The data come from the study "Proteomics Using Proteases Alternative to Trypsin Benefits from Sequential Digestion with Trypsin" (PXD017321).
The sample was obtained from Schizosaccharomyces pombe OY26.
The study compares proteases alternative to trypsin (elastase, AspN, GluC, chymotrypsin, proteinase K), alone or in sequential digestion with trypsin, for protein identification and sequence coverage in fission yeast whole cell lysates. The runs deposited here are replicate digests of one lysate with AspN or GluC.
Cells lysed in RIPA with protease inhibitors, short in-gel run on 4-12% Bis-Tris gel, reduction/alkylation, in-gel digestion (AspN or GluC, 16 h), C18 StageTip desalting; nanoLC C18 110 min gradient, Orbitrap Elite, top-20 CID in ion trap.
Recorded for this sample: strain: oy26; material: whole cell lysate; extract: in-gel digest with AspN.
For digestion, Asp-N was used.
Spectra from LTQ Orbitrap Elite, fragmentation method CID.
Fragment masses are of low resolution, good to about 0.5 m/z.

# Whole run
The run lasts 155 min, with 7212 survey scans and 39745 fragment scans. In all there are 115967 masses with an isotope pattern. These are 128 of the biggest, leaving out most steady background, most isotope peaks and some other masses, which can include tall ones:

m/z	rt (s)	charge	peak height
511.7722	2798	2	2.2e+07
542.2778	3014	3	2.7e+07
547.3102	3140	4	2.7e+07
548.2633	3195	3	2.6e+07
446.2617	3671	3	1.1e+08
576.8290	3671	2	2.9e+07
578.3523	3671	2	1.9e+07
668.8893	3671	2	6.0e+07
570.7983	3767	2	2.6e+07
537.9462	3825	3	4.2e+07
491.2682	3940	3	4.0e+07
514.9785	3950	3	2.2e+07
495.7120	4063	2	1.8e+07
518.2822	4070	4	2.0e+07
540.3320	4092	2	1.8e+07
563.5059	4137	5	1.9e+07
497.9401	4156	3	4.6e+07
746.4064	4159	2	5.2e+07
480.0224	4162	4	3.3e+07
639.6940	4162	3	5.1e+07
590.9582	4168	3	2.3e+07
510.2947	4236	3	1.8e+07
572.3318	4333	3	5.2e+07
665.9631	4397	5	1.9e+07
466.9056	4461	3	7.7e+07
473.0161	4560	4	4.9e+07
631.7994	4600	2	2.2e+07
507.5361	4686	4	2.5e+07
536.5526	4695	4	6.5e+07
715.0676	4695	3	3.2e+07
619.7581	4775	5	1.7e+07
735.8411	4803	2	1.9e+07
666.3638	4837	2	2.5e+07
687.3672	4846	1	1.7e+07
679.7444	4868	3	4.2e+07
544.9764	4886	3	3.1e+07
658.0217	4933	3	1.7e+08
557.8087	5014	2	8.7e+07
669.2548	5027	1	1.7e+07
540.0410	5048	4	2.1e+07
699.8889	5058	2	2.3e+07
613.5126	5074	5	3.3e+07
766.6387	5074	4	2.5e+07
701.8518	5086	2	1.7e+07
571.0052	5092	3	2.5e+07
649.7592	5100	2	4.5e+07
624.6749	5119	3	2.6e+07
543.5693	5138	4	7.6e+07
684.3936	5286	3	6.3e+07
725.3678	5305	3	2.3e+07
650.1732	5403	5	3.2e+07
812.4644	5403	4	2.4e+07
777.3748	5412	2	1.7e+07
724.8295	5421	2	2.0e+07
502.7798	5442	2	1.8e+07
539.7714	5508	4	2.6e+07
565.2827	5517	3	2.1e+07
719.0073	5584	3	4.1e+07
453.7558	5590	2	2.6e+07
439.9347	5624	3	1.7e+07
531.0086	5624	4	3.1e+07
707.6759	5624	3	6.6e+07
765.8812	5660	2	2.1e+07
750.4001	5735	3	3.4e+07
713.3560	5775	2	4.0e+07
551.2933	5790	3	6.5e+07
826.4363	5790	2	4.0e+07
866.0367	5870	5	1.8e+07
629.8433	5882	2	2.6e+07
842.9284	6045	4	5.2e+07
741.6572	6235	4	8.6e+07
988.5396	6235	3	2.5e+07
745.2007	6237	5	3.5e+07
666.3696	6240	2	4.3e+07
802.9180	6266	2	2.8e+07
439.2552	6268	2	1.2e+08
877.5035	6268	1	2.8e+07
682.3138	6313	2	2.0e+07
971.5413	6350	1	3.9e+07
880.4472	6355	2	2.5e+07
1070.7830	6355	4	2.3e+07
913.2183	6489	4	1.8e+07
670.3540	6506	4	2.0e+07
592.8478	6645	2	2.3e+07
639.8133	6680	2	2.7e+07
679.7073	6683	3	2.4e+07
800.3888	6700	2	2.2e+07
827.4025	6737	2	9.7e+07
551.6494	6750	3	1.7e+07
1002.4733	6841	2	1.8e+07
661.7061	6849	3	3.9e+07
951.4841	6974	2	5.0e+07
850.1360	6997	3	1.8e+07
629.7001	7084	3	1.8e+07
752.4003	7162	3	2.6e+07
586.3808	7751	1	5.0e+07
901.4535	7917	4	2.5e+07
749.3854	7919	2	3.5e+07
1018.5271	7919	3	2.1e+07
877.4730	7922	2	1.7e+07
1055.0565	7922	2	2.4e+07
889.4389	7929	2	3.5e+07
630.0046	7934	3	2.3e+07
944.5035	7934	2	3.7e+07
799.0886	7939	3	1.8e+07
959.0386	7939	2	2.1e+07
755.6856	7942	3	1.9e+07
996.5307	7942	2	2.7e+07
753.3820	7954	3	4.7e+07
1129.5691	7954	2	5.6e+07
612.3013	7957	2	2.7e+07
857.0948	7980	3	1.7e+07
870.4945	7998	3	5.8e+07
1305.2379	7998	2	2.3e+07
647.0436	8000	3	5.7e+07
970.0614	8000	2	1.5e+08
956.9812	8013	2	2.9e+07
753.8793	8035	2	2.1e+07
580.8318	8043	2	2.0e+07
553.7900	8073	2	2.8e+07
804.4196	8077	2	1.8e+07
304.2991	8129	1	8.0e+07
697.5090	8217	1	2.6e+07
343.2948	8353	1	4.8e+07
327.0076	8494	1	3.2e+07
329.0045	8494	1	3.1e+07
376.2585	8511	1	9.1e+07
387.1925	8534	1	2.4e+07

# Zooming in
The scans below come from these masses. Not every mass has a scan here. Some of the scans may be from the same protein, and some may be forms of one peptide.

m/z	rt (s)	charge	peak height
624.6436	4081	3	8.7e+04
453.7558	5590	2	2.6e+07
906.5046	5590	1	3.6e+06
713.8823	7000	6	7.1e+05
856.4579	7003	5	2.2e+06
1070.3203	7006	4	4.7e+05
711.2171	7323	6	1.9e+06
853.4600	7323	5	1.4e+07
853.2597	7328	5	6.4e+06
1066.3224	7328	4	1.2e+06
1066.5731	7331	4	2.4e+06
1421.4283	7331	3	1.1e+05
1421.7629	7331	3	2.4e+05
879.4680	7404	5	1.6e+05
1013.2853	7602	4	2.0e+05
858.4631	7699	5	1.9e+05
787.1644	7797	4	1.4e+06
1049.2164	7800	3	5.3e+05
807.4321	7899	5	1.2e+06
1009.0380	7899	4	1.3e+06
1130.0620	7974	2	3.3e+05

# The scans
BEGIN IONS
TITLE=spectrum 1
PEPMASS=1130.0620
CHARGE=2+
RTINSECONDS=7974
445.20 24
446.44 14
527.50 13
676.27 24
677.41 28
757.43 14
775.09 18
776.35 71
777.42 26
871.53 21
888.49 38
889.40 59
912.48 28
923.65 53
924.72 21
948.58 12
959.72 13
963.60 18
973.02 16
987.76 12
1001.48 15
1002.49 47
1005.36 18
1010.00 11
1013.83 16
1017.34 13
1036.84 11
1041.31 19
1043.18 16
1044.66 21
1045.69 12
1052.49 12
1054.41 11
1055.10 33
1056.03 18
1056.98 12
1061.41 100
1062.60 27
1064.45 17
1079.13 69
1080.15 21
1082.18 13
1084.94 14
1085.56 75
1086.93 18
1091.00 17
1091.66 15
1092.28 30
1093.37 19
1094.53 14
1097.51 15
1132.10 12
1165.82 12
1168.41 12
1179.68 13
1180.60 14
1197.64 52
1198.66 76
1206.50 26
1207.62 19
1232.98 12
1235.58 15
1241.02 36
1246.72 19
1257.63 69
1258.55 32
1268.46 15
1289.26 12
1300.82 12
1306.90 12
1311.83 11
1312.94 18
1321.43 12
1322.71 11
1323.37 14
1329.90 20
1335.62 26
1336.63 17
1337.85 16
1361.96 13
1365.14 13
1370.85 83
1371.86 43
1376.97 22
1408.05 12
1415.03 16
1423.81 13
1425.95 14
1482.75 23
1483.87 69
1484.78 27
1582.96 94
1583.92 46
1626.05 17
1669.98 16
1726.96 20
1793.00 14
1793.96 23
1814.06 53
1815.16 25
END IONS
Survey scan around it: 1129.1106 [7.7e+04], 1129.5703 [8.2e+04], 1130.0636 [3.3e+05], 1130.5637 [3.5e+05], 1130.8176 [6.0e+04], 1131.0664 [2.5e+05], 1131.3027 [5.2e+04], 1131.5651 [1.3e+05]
Assignments:
776.35 → y8
889.40 → y9
1002.49 → y10
1198.66 → y12
1311.83 → y13
1425.95 → y14
1626.05 → y16
948.58 → b10
1061.41 → b11
1257.63 → b13
1370.85 → b14
1483.87 → b15
1582.96 → b16
1669.98 → b17
1726.96 → b18
1814.06 → b19
871.53 → y9-H2O
1180.60 → y12-H2O
677.41 → y7 or a8
777.42 → y8 isotope
1062.60 → b11 isotope
1258.55 → b13 isotope
1371.86 → b14 isotope
1484.78 → b15 isotope
1583.92 → b16 isotope
1815.16 → b19 isotope
Peptide: DGIGGAYAENLPVILVSGSPN(deam)TN (90%); else DGIGGAYAENLPVILVSGSPNTN(deam) (5%)
Protein: Probable pyruvate decarboxylase Pdc101 (pdc101, Q92345)

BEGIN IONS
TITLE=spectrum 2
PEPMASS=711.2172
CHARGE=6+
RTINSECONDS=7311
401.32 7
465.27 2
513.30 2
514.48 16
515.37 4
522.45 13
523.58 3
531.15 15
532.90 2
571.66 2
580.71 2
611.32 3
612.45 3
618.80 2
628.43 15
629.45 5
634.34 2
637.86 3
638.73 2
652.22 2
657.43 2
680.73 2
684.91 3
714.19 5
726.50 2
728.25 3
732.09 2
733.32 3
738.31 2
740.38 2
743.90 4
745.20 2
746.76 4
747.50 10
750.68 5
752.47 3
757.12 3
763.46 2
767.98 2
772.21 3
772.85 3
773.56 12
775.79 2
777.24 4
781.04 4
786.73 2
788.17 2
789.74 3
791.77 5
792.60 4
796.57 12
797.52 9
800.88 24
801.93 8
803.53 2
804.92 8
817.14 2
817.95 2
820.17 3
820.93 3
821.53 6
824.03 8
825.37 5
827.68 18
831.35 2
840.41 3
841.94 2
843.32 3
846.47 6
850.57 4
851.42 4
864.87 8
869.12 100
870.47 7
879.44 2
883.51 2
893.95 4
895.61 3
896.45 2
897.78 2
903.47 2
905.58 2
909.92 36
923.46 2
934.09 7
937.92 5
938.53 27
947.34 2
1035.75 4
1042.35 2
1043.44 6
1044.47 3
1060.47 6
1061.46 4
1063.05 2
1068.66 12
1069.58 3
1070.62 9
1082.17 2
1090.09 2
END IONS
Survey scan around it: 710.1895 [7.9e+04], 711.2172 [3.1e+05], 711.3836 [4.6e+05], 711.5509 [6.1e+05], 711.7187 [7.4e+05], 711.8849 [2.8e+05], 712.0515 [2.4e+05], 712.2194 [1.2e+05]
Assignments:
401.32 → y3
514.48 → y4
628.43 → y5
531.15 → y9 2+
1068.66 → b29 3+
773.56 → y6-H2O
515.37 → y4 isotope
629.45 → y5 isotope
Peptide: TKDAESTMTVGTYLAQRLVEIGIKNHFVVPGDYNLRLL (90%)
Protein: Probable pyruvate decarboxylase Pdc101 (pdc101, Q92345)

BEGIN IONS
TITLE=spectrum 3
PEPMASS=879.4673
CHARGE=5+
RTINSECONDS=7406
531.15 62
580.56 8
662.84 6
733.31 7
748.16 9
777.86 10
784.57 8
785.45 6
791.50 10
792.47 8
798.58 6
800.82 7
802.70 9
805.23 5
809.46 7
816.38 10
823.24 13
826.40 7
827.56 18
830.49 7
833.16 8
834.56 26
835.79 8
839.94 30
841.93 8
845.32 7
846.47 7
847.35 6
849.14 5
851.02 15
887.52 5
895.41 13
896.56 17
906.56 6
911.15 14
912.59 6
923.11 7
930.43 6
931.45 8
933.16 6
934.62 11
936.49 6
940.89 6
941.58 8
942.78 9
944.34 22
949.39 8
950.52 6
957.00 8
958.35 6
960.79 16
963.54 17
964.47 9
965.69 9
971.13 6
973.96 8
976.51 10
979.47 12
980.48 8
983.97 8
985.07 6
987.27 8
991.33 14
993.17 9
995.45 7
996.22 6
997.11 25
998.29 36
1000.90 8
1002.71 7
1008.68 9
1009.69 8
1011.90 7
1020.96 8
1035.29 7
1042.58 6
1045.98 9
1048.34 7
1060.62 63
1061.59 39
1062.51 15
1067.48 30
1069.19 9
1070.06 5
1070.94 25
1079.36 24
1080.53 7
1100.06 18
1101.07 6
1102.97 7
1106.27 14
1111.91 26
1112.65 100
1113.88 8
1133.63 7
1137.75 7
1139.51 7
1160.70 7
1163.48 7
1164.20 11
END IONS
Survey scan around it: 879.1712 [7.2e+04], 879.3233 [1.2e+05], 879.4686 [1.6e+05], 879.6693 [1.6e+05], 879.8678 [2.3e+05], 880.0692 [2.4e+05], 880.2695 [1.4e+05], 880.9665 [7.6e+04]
Assignments:
791.50 → y6
906.56 → y7
963.54 → y8
1060.62 → y9
531.15 → y9 2+
995.45 → b9
851.02 → b16 2+
993.17 → b18 2+
964.47 → y8 isotope
1061.59 → y9 isotope
Peptide: MTKDAESTMTVGTYLAQRLVEIGIKNHFVVPGDYNLRLL (90%)
Protein: Probable pyruvate decarboxylase Pdc101 (pdc101, Q92345)

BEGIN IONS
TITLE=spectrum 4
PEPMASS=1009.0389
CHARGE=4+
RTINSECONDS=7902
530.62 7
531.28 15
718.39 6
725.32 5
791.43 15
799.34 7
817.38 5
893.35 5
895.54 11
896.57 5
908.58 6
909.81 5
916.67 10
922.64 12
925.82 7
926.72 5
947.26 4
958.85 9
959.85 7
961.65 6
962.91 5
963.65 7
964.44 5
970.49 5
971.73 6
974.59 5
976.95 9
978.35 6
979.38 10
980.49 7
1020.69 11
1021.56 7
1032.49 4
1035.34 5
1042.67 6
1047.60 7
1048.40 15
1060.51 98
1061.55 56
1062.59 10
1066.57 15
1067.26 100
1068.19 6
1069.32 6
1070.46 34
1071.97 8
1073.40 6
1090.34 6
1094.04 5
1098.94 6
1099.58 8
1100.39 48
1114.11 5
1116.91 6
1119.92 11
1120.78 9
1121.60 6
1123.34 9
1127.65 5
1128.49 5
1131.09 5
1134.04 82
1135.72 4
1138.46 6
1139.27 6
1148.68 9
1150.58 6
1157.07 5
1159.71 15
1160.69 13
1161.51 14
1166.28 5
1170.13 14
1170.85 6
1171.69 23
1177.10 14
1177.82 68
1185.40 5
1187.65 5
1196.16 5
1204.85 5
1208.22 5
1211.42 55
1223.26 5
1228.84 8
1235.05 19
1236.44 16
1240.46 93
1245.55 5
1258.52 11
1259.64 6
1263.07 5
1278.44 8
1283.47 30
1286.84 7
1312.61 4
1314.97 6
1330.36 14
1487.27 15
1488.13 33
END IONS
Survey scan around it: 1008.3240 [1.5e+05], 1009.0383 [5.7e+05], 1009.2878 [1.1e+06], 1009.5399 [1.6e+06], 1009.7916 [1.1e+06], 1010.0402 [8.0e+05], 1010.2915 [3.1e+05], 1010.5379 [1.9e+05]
Assignments:
791.43 → y6
1060.51 → y9
1159.71 → y10
1258.52 → y11
1148.68 → y20 2+
1283.47 → y22 2+
1067.26 → y28 3+
1100.39 → y29 3+
1134.04 → y30 3+
1240.46 → y33 3+
958.85 → b26 3+
1487.27 → b27 2+
1138.46 → b11-H2O
1061.55 → y9 isotope
1160.69 → y10 isotope
1259.64 → y11 isotope
Peptide: DAESTMTVGTYLAQRLVEIGIKNHFVVPGDYNLRLL (99%)
Protein: Probable pyruvate decarboxylase Pdc101 (pdc101, Q92345)

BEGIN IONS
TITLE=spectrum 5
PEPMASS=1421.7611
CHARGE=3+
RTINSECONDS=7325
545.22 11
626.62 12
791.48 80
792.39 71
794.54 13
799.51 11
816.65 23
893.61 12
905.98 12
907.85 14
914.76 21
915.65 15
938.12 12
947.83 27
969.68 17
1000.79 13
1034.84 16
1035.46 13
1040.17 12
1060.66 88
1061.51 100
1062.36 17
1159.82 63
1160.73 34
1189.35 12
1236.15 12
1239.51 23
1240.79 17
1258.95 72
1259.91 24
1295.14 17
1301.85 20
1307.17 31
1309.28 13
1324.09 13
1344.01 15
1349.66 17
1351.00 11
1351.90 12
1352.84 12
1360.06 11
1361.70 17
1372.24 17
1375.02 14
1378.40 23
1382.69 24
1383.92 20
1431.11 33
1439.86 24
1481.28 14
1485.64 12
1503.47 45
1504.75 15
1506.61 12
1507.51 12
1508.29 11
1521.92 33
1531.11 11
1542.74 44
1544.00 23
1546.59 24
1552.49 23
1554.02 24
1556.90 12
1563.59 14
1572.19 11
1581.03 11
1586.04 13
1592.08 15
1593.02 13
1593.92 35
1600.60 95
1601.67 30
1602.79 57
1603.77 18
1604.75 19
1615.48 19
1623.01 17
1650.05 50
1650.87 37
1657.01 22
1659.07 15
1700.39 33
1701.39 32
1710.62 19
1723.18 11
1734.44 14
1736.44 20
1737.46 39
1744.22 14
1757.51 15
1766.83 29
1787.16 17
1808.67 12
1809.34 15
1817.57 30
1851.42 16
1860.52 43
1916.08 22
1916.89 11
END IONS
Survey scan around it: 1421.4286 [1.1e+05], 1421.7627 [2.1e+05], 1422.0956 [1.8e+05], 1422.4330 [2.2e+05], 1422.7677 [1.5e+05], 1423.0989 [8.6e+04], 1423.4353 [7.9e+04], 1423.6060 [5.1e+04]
Assignments:
791.48 → y6
1060.66 → y9
1159.82 → y10
1258.95 → y11
1542.74 → y13
1439.86 → y25 2+
1572.19 → y27 2+
1600.60 → y28 2+
1650.05 → y29 2+
1700.39 → y30 2+
1307.17 → y35 3+
545.22 → b5
1503.47 → b27 2+
1602.79 → b29 2+
1378.40 → b37 3+
1544.00 → b28-H2O 2+
1240.79 → y11-H2O or y33 3+
1160.73 → y10 isotope
1259.91 → y11 isotope
Peptide: TKDAESTMTVGTYLAQRLVEIGIKN(deam)HFVVPGDYNLRLL (35%); else TKDAESTMTVGTYLAQRLVEIGIKNHFVVPGDYNLRLL selected as M+1 (20%); else TKDAESTMTVGTYLAQRLVEIGIKNHFVVPGDYN(deam)LRLL (10%); else TKDAESTMTVGTYLAQ(deam)RLVEIGIKNHFVVPGDYNLRLL (10%); else none of these (25%)
Protein: Probable pyruvate decarboxylase Pdc101 (pdc101, Q92345), if the peptide is right

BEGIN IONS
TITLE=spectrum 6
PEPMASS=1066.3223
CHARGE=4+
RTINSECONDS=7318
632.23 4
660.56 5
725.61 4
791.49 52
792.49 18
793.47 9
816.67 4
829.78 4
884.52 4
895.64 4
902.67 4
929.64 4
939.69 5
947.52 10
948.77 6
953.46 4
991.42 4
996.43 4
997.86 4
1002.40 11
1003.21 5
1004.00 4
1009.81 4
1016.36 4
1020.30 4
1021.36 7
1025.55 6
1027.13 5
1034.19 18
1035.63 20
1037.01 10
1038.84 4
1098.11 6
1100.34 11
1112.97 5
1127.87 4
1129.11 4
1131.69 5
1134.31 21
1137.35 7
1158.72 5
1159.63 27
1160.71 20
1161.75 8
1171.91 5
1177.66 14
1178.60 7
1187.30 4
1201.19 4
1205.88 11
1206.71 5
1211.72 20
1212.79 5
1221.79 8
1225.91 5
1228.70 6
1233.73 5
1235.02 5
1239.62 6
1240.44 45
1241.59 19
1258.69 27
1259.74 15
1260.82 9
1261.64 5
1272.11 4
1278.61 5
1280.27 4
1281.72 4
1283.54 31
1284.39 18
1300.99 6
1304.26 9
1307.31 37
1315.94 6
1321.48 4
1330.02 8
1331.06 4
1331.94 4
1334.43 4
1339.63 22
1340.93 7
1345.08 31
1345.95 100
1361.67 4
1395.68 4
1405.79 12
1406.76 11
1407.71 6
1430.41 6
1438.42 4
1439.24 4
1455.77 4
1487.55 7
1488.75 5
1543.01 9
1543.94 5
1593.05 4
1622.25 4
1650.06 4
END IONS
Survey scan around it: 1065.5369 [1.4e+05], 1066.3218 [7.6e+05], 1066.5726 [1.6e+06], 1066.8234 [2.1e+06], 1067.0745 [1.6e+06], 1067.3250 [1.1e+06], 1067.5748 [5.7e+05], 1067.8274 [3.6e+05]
Relative to scan 4, the neutral mass is about 229.13 Da heavier. The peaks in common include scan 4's y6, y10, y11, y22 2+ and y29 3+.
Assignments:
791.49 → y6
1159.63 → y10
1258.69 → y11
1405.79 → y12
1543.01 → y13
1283.54 → y22 2+
1100.34 → y29 3+
1177.66 → y31 3+
1345.08 → y36 3+
632.23 → b6
1002.40 → b27 3+
792.49 → y6 isotope
1160.71 → y10 isotope
1259.74 → y11 isotope
1406.76 → y12 isotope
1543.94 → y13 isotope
Peptide: TKDAESTMTVGTYLAQRLVEIGIKNHFVVPGDYNLRLL (90%)
Protein: Probable pyruvate decarboxylase Pdc101 (pdc101, Q92345)

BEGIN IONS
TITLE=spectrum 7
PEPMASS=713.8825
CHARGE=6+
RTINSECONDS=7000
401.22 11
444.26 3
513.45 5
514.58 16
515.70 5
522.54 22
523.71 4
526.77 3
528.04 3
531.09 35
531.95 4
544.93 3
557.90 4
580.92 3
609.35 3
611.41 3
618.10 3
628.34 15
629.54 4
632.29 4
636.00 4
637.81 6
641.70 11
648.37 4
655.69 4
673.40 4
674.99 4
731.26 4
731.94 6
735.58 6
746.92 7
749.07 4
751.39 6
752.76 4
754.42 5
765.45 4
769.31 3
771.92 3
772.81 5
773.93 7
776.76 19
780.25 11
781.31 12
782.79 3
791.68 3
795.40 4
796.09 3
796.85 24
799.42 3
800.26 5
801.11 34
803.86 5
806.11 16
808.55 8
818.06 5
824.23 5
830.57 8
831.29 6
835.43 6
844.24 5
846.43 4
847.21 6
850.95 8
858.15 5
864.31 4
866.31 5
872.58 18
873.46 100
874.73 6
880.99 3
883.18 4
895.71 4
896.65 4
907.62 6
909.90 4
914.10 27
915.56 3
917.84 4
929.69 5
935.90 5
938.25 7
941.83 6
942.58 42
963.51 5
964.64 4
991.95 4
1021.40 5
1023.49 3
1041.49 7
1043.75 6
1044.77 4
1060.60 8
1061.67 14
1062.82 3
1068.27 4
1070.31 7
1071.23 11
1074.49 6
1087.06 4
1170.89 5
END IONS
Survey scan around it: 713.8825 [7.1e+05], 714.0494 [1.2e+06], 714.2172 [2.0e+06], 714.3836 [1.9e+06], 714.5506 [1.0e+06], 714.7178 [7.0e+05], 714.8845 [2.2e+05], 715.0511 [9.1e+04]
Compared with scan 2, this peptide measures about 15.99 Da heavier. Recurring here: scan 2's y3, y4, y5 and y9 2+.
Assignments:
401.22 → y3
514.58 → y4
628.34 → y5
1060.60 → y9
531.09 → y9 2+
632.29 → b6
515.70 → y4 isotope
629.54 → y5 isotope
Peptide: TKDAESTM(ox)TVGTYLAQRLVEIGIKNHFVVPGDYNLRLL (90%)
Protein: Probable pyruvate decarboxylase Pdc101 (pdc101, Q92345)

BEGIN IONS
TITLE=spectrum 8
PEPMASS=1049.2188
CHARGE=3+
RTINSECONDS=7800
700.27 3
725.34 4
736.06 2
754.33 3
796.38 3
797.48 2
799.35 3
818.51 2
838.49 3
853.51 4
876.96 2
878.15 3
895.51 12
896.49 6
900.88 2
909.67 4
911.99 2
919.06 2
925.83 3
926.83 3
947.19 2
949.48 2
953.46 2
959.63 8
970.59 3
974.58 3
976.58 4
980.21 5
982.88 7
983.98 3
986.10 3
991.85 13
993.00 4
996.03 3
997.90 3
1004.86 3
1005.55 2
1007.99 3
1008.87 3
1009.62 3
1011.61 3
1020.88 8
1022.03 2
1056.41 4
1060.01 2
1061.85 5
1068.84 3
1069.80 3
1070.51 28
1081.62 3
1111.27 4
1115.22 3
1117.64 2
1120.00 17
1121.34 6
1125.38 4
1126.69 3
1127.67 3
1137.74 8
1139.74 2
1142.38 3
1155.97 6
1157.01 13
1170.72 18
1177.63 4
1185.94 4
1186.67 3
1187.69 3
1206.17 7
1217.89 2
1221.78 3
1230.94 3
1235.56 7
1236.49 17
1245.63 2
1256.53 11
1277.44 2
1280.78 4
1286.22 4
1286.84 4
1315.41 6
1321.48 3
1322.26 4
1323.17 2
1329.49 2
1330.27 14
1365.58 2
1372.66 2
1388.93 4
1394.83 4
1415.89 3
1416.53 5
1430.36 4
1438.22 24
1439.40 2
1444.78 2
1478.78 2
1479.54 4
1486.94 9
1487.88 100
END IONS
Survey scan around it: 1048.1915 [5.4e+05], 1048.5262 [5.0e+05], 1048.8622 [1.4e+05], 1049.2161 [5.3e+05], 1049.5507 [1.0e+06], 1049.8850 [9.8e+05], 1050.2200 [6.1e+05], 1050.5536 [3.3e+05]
Assignments:
1256.53 → y23 2+
1438.22 → b26 2+
991.85 → b27 3+
Peptide: DAESTMTVGTYLAQRLVEIGIKNHFVVPG (90%)
Protein: Probable pyruvate decarboxylase Pdc101 (pdc101, Q92345)

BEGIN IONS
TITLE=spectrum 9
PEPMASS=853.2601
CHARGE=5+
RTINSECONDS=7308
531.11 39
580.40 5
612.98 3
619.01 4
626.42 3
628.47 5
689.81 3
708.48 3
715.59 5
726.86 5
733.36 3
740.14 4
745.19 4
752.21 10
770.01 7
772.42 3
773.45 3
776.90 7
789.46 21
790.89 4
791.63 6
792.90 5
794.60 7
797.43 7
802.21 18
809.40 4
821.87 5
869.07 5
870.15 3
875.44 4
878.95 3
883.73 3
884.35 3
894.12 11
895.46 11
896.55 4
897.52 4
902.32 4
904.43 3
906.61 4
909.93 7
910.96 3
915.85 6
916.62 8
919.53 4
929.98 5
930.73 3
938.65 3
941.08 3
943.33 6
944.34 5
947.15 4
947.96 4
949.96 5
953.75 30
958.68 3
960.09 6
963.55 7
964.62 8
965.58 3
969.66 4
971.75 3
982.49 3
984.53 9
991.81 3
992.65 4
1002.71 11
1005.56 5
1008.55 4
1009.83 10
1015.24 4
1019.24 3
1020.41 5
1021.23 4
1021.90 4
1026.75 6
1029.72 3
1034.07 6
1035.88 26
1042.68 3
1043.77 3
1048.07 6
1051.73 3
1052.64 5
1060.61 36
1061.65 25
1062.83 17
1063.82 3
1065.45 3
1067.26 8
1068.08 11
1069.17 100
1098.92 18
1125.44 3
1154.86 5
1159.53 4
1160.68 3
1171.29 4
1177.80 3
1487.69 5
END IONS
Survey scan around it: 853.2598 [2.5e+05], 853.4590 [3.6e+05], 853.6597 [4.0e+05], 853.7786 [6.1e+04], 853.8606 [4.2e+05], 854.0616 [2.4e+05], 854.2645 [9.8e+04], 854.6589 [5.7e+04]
Against scan 7, the neutral mass is about 15.99 Da lighter. Recurring here: that scan's y5, y9 and y9 2+.
Assignments:
628.47 → y5
906.61 → y7
963.55 → y8
1060.61 → y9
531.11 → y9 2+
1098.92 → y19 2+
733.36 → b7
789.46 → b22 3+
1061.65 → y9 isotope
Peptide: TKDAESTMTVGTYLAQRLVEIGIKNHFVVPGDYNLRLL (90%)
Protein: Probable pyruvate decarboxylase Pdc101 (pdc101, Q92345)

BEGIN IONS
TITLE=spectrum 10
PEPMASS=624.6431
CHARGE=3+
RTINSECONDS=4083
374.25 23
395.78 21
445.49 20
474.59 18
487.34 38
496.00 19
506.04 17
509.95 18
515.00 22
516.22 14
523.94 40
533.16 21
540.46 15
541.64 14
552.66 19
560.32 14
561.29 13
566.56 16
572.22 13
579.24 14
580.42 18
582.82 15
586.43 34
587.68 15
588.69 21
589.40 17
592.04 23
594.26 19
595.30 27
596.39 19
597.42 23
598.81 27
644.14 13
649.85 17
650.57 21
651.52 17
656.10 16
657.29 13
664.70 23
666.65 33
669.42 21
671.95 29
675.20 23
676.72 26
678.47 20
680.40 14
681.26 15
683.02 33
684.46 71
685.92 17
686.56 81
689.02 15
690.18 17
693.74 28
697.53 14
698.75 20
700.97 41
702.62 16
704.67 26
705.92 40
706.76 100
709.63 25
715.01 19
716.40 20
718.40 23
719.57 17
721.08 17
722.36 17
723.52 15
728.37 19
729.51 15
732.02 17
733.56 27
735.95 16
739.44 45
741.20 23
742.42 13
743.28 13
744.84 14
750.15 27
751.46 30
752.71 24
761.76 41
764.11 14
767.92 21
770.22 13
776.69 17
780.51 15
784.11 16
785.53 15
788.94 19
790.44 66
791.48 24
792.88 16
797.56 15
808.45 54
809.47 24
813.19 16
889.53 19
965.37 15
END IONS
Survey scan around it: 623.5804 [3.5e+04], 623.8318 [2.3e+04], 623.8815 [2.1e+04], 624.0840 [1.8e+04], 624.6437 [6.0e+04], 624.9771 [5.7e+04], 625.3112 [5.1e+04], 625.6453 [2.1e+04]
Assignments:
374.25 → y3
487.34 → y4
751.46 → y6
808.45 → y7
965.37 → b9
750.15 → b14 2+
785.53 → b15 2+
684.46 → b13-H2O 2+
809.47 → y7 isotope
Peptide: TKDAESTMTVGTYLAQR (99%)
Protein: Probable pyruvate decarboxylase Pdc101 (pdc101, Q92345)

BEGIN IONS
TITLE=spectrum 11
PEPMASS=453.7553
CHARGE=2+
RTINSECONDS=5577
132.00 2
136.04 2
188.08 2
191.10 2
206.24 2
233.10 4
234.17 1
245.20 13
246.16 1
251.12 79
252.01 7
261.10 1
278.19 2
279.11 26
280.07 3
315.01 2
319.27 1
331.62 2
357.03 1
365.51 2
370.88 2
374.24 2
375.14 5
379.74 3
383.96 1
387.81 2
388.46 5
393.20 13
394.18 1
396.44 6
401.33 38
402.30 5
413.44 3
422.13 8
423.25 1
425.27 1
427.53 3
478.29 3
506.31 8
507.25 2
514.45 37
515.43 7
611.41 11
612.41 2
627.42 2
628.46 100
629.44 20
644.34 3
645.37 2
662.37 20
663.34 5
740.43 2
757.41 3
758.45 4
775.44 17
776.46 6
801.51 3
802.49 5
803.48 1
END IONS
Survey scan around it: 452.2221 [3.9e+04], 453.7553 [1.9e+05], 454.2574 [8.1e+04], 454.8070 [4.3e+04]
Against scan 2, the neutral mass is about 3355.76 Da lighter. The peaks in common include that scan's y3, y4 and y5.
Assignments:
132.00 → y1
245.20 → y2
401.33 → y3
514.45 → y4
628.46 → y5
396.44 → y6 2+
279.11 → b2
393.20 → b3
506.31 → b4
662.37 → b5
775.44 → b6
611.41 → y5-NH3
375.14 → b3-H2O
644.34 → b5-H2O
757.41 → b6-H2O
758.45 → b6-NH3
251.12 → a2
478.29 → a4
136.04 → Imm-Y
394.18 → b3 isotope
402.30 → y3 isotope
507.25 → b4 isotope
515.43 → y4 isotope
612.41 → y5-NH3 isotope
629.44 → y5 isotope
663.34 → b5 isotope
776.46 → b6 isotope
Peptide: DYNLRLL (99%)
Protein: Probable pyruvate decarboxylase Pdc101 (pdc101, Q92345)

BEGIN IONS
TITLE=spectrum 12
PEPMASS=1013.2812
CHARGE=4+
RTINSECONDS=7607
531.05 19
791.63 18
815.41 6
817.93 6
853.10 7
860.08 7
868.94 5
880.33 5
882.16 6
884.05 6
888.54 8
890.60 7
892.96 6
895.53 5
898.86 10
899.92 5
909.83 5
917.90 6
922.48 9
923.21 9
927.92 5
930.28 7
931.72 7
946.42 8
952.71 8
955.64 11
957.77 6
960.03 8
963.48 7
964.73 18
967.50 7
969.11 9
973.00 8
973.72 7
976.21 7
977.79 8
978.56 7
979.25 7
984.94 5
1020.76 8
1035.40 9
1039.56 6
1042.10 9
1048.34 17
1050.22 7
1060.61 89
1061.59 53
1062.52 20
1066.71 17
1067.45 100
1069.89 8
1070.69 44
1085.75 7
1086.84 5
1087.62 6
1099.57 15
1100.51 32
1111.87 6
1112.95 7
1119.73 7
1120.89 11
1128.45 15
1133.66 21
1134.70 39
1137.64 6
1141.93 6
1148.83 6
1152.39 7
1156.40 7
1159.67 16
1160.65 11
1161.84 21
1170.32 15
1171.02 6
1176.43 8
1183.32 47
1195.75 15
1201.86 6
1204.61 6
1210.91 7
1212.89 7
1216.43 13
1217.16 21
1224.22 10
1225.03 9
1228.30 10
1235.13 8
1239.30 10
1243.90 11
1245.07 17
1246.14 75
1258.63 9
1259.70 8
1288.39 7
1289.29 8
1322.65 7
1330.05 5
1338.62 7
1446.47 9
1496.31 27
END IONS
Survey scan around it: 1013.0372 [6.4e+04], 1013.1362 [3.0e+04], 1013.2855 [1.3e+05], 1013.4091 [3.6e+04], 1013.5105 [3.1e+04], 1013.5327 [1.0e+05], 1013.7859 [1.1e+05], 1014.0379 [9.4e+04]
Assignments:
791.63 → y6
963.48 → y8
1060.61 → y9
531.05 → y9 2+
1159.67 → y10
1258.63 → y11
1035.40 → y18 2+
1099.57 → y19 2+
1067.45 → y28 3+
1100.51 → y29 3+
1183.32 → y31 3+
1446.47 → b26 2+
964.73 → b26 3+
888.54 → y7-H2O
1048.34 → b19 2+ or y27 3+
1061.59 → y9 isotope
1160.65 → y10 isotope
1259.70 → y11 isotope
Peptide: DAESTM(ox)TVGTYLAQRLVEIGIKN(deam)HFVVPGDYNLRLL (35%); else DAESTM(ox)TVGTYLAQ(deam)RLVEIGIKNHFVVPGDYNLRLL (30%); else none of these (35%)
Protein: Probable pyruvate decarboxylase Pdc101 (pdc101, Q92345), if the peptide is right

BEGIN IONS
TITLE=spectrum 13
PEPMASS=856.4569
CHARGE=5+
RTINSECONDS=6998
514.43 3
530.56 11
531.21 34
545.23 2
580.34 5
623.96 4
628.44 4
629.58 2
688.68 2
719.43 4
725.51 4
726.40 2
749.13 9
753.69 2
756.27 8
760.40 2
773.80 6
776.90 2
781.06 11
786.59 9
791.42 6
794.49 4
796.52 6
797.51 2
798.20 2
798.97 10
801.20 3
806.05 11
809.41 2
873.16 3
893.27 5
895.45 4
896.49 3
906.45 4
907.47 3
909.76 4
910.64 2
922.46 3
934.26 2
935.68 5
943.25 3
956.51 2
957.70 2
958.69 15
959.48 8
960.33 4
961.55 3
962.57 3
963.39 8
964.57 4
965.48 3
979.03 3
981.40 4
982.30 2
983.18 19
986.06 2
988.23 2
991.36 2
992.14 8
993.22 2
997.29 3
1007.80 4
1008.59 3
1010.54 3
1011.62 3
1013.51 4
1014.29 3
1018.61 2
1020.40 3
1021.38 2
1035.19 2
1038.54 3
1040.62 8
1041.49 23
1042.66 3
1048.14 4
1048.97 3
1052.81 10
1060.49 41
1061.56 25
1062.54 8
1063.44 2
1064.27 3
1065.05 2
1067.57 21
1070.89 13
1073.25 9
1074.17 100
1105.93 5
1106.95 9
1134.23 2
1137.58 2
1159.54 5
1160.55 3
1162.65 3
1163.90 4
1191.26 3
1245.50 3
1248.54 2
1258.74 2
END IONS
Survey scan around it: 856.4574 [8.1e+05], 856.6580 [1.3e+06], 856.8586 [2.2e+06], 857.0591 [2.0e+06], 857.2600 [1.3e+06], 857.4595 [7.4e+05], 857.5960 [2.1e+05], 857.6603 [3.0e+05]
Same neutral mass as scan 7, at another charge and at about the same time. The peaks in common include that scan's y4, y5, y9 and y9 2+.
Assignments:
514.43 → y4
628.44 → y5
791.42 → y6
906.45 → y7
1060.49 → y9
531.21 → y9 2+
1159.54 → y10
545.23 → b5
981.40 → b9
1137.58 → b11
992.14 → b18 2+
1041.49 → b19 2+
958.69 → b26 3+
1040.62 → b28 3+
629.58 → y5 isotope
982.30 → b9 isotope
1061.56 → y9 isotope
1160.55 → y10 isotope
Peptide: TKDAESTM(ox)TVGTYLAQRLVEIGIKNHFVVPGDYNLRLL (99%)
Protein: Probable pyruvate decarboxylase Pdc101 (pdc101, Q92345)

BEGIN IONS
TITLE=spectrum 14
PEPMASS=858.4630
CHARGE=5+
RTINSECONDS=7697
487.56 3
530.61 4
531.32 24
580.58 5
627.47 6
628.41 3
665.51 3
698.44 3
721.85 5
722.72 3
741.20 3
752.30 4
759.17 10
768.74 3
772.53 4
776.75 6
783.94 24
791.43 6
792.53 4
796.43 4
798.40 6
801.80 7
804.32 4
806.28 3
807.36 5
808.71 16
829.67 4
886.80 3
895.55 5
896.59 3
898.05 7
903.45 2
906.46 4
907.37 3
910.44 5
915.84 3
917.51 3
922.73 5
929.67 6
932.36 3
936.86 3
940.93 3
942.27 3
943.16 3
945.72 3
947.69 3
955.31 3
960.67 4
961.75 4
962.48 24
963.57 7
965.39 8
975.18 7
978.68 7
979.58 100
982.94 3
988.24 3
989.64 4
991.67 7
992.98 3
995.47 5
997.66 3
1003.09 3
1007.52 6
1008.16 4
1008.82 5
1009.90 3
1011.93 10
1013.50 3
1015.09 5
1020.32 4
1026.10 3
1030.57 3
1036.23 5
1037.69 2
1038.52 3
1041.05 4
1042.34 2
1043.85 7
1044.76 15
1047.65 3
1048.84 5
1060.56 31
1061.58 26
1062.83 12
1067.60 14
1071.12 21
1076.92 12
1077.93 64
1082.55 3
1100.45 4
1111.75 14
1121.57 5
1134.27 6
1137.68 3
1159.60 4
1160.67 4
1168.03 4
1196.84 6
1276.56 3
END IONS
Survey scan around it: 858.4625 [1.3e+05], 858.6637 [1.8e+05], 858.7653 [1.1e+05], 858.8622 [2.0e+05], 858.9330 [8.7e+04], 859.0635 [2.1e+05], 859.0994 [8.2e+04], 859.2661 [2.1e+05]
Assignments: nothing assigned
Peptide: no peptide assigned

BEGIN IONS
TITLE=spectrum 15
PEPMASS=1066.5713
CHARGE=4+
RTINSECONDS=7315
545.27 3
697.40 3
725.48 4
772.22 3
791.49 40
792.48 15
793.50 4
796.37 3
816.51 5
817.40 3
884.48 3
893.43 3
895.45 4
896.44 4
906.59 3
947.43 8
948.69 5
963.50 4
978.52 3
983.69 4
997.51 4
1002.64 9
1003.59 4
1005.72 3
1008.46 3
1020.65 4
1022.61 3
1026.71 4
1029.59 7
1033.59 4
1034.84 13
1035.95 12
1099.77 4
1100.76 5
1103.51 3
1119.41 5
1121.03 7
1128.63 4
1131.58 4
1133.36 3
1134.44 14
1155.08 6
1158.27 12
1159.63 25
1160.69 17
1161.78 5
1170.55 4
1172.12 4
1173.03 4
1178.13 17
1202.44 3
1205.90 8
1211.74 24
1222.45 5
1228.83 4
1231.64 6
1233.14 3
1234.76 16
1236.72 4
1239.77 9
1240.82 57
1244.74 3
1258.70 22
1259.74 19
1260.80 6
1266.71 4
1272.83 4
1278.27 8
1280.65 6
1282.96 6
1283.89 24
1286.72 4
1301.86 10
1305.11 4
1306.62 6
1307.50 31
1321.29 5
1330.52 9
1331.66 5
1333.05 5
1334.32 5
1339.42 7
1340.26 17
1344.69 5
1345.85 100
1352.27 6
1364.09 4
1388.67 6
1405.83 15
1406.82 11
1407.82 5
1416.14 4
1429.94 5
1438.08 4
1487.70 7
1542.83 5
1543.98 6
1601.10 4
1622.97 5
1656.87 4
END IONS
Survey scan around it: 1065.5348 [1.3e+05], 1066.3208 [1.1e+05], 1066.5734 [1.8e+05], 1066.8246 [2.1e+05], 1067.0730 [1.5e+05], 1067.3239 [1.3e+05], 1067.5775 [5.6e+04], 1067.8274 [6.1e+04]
Assignments:
791.49 → y6
906.59 → y7
963.50 → y8
1159.63 → y10
1258.70 → y11
1405.83 → y12
1542.83 → y13
1656.87 → y14
1034.84 → y18 2+
545.27 → b5
1222.45 → b12
1239.77 → b23 2+
1158.27 → b32 3+
1340.26 → b36 3+
1240.82 → y11-H2O
1103.51 → b11-H2O
792.48 → y6 isotope
1160.69 → y10 isotope
1259.74 → y11 isotope
1406.82 → y12 isotope
Peptide: TKDAESTMTVGTYLAQRLVEIGIKNHFVVPGDYNLRLL selected as M+1 (55%); else TKDAESTMTVGTYLAQRLVEIGIKN(deam)HFVVPGDYNLRLL (20%); else none of these (25%)
Protein: Probable pyruvate decarboxylase Pdc101 (pdc101, Q92345), if the peptide is right

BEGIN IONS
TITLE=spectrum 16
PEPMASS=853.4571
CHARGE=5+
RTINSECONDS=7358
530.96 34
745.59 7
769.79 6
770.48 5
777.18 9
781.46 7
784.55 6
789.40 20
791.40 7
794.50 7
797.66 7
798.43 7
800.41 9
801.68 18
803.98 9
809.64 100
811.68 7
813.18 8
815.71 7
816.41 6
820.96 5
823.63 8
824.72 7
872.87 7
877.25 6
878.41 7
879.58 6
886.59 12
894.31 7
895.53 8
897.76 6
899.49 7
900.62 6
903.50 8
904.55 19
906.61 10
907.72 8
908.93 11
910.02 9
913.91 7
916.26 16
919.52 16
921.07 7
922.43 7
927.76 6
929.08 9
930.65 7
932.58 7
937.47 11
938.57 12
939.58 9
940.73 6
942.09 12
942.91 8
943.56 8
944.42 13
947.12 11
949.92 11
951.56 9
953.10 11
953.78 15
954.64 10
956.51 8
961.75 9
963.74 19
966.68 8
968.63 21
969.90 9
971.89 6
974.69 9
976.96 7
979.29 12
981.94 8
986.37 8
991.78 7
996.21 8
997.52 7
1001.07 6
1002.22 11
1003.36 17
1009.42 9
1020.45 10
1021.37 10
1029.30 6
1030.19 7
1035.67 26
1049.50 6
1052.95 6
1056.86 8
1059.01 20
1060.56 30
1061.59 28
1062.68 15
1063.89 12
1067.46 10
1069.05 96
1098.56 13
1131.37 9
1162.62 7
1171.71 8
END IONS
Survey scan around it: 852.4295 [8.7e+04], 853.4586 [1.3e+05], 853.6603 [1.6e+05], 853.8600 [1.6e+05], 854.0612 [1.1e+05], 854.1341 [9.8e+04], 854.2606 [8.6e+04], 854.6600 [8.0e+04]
Assignments:
791.40 → y6
906.61 → y7
1060.56 → y9
530.96 → y9 2+
1098.56 → b20 2+
1069.05 → b29 3+
Peptide: TKDAESTMTVGTYLAQ(deam)RLVEIGIKNHFVVPGDYNLRLL (40%); else TKDAESTMTVGTYLAQRLVEIGIKNHFVVPGDYNLRLL selected as M+1 (20%); else TKDAESTMTVGTYLAQRLVEIGIKN(deam)HFVVPGDYNLRLL (10%); else none of these (30%)
Protein: Probable pyruvate decarboxylase Pdc101 (pdc101, Q92345), if the peptide is right

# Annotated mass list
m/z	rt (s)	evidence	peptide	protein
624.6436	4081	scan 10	TKDAESTMTVGTYLAQR	pdc101
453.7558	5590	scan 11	DYNLRLL	pdc101
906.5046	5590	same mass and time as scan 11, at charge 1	DYNLRLL	pdc101
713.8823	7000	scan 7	TKDAESTM(ox)TVGTYLAQRLVEIGIKNHFVVPGDYNLRLL	pdc101
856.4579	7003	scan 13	TKDAESTM(ox)TVGTYLAQRLVEIGIKNHFVVPGDYNLRLL	pdc101
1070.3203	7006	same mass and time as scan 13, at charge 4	TKDAESTM(ox)TVGTYLAQRLVEIGIKNHFVVPGDYNLRLL	pdc101
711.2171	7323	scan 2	TKDAESTMTVGTYLAQRLVEIGIKNHFVVPGDYNLRLL	pdc101
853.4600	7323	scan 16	TKDAESTMTVGTYLAQ(deam)RLVEIGIKNHFVVPGDYNLRLL (only a guess)	pdc101, if the peptide is right
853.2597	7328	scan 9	TKDAESTMTVGTYLAQRLVEIGIKNHFVVPGDYNLRLL	pdc101
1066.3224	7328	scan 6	TKDAESTMTVGTYLAQRLVEIGIKNHFVVPGDYNLRLL	pdc101
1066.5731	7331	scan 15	TKDAESTMTVGTYLAQRLVEIGIKNHFVVPGDYNLRLL selected as M+1 (uncertain)	pdc101, if the peptide is right
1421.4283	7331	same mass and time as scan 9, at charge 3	TKDAESTMTVGTYLAQRLVEIGIKNHFVVPGDYNLRLL	pdc101
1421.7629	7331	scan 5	TKDAESTMTVGTYLAQRLVEIGIKN(deam)HFVVPGDYNLRLL (only a guess)	pdc101, if the peptide is right
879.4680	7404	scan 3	MTKDAESTMTVGTYLAQRLVEIGIKNHFVVPGDYNLRLL	pdc101
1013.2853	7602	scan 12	DAESTM(ox)TVGTYLAQRLVEIGIKN(deam)HFVVPGDYNLRLL (only a guess)	pdc101, if the peptide is right
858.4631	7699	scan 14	not assigned	-
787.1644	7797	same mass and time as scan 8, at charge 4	DAESTMTVGTYLAQRLVEIGIKNHFVVPG	pdc101
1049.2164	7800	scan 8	DAESTMTVGTYLAQRLVEIGIKNHFVVPG	pdc101
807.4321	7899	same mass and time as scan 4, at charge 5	DAESTMTVGTYLAQRLVEIGIKNHFVVPGDYNLRLL	pdc101
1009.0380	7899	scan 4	DAESTMTVGTYLAQRLVEIGIKNHFVVPGDYNLRLL	pdc101
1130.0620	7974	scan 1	DGIGGAYAENLPVILVSGSPN(deam)TN (site uncertain)	pdc101

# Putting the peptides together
- Scans 1, 2, 3, 4, 6, 7, 8, 9, 10, 11 and 13: 7 peptides of Probable pyruvate decarboxylase Pdc101 (pdc101, Q92345). These scans cover residues 1-39 and 88-110 of its 569 residues. Scans 5, 12, 15 and 16 may belong here too.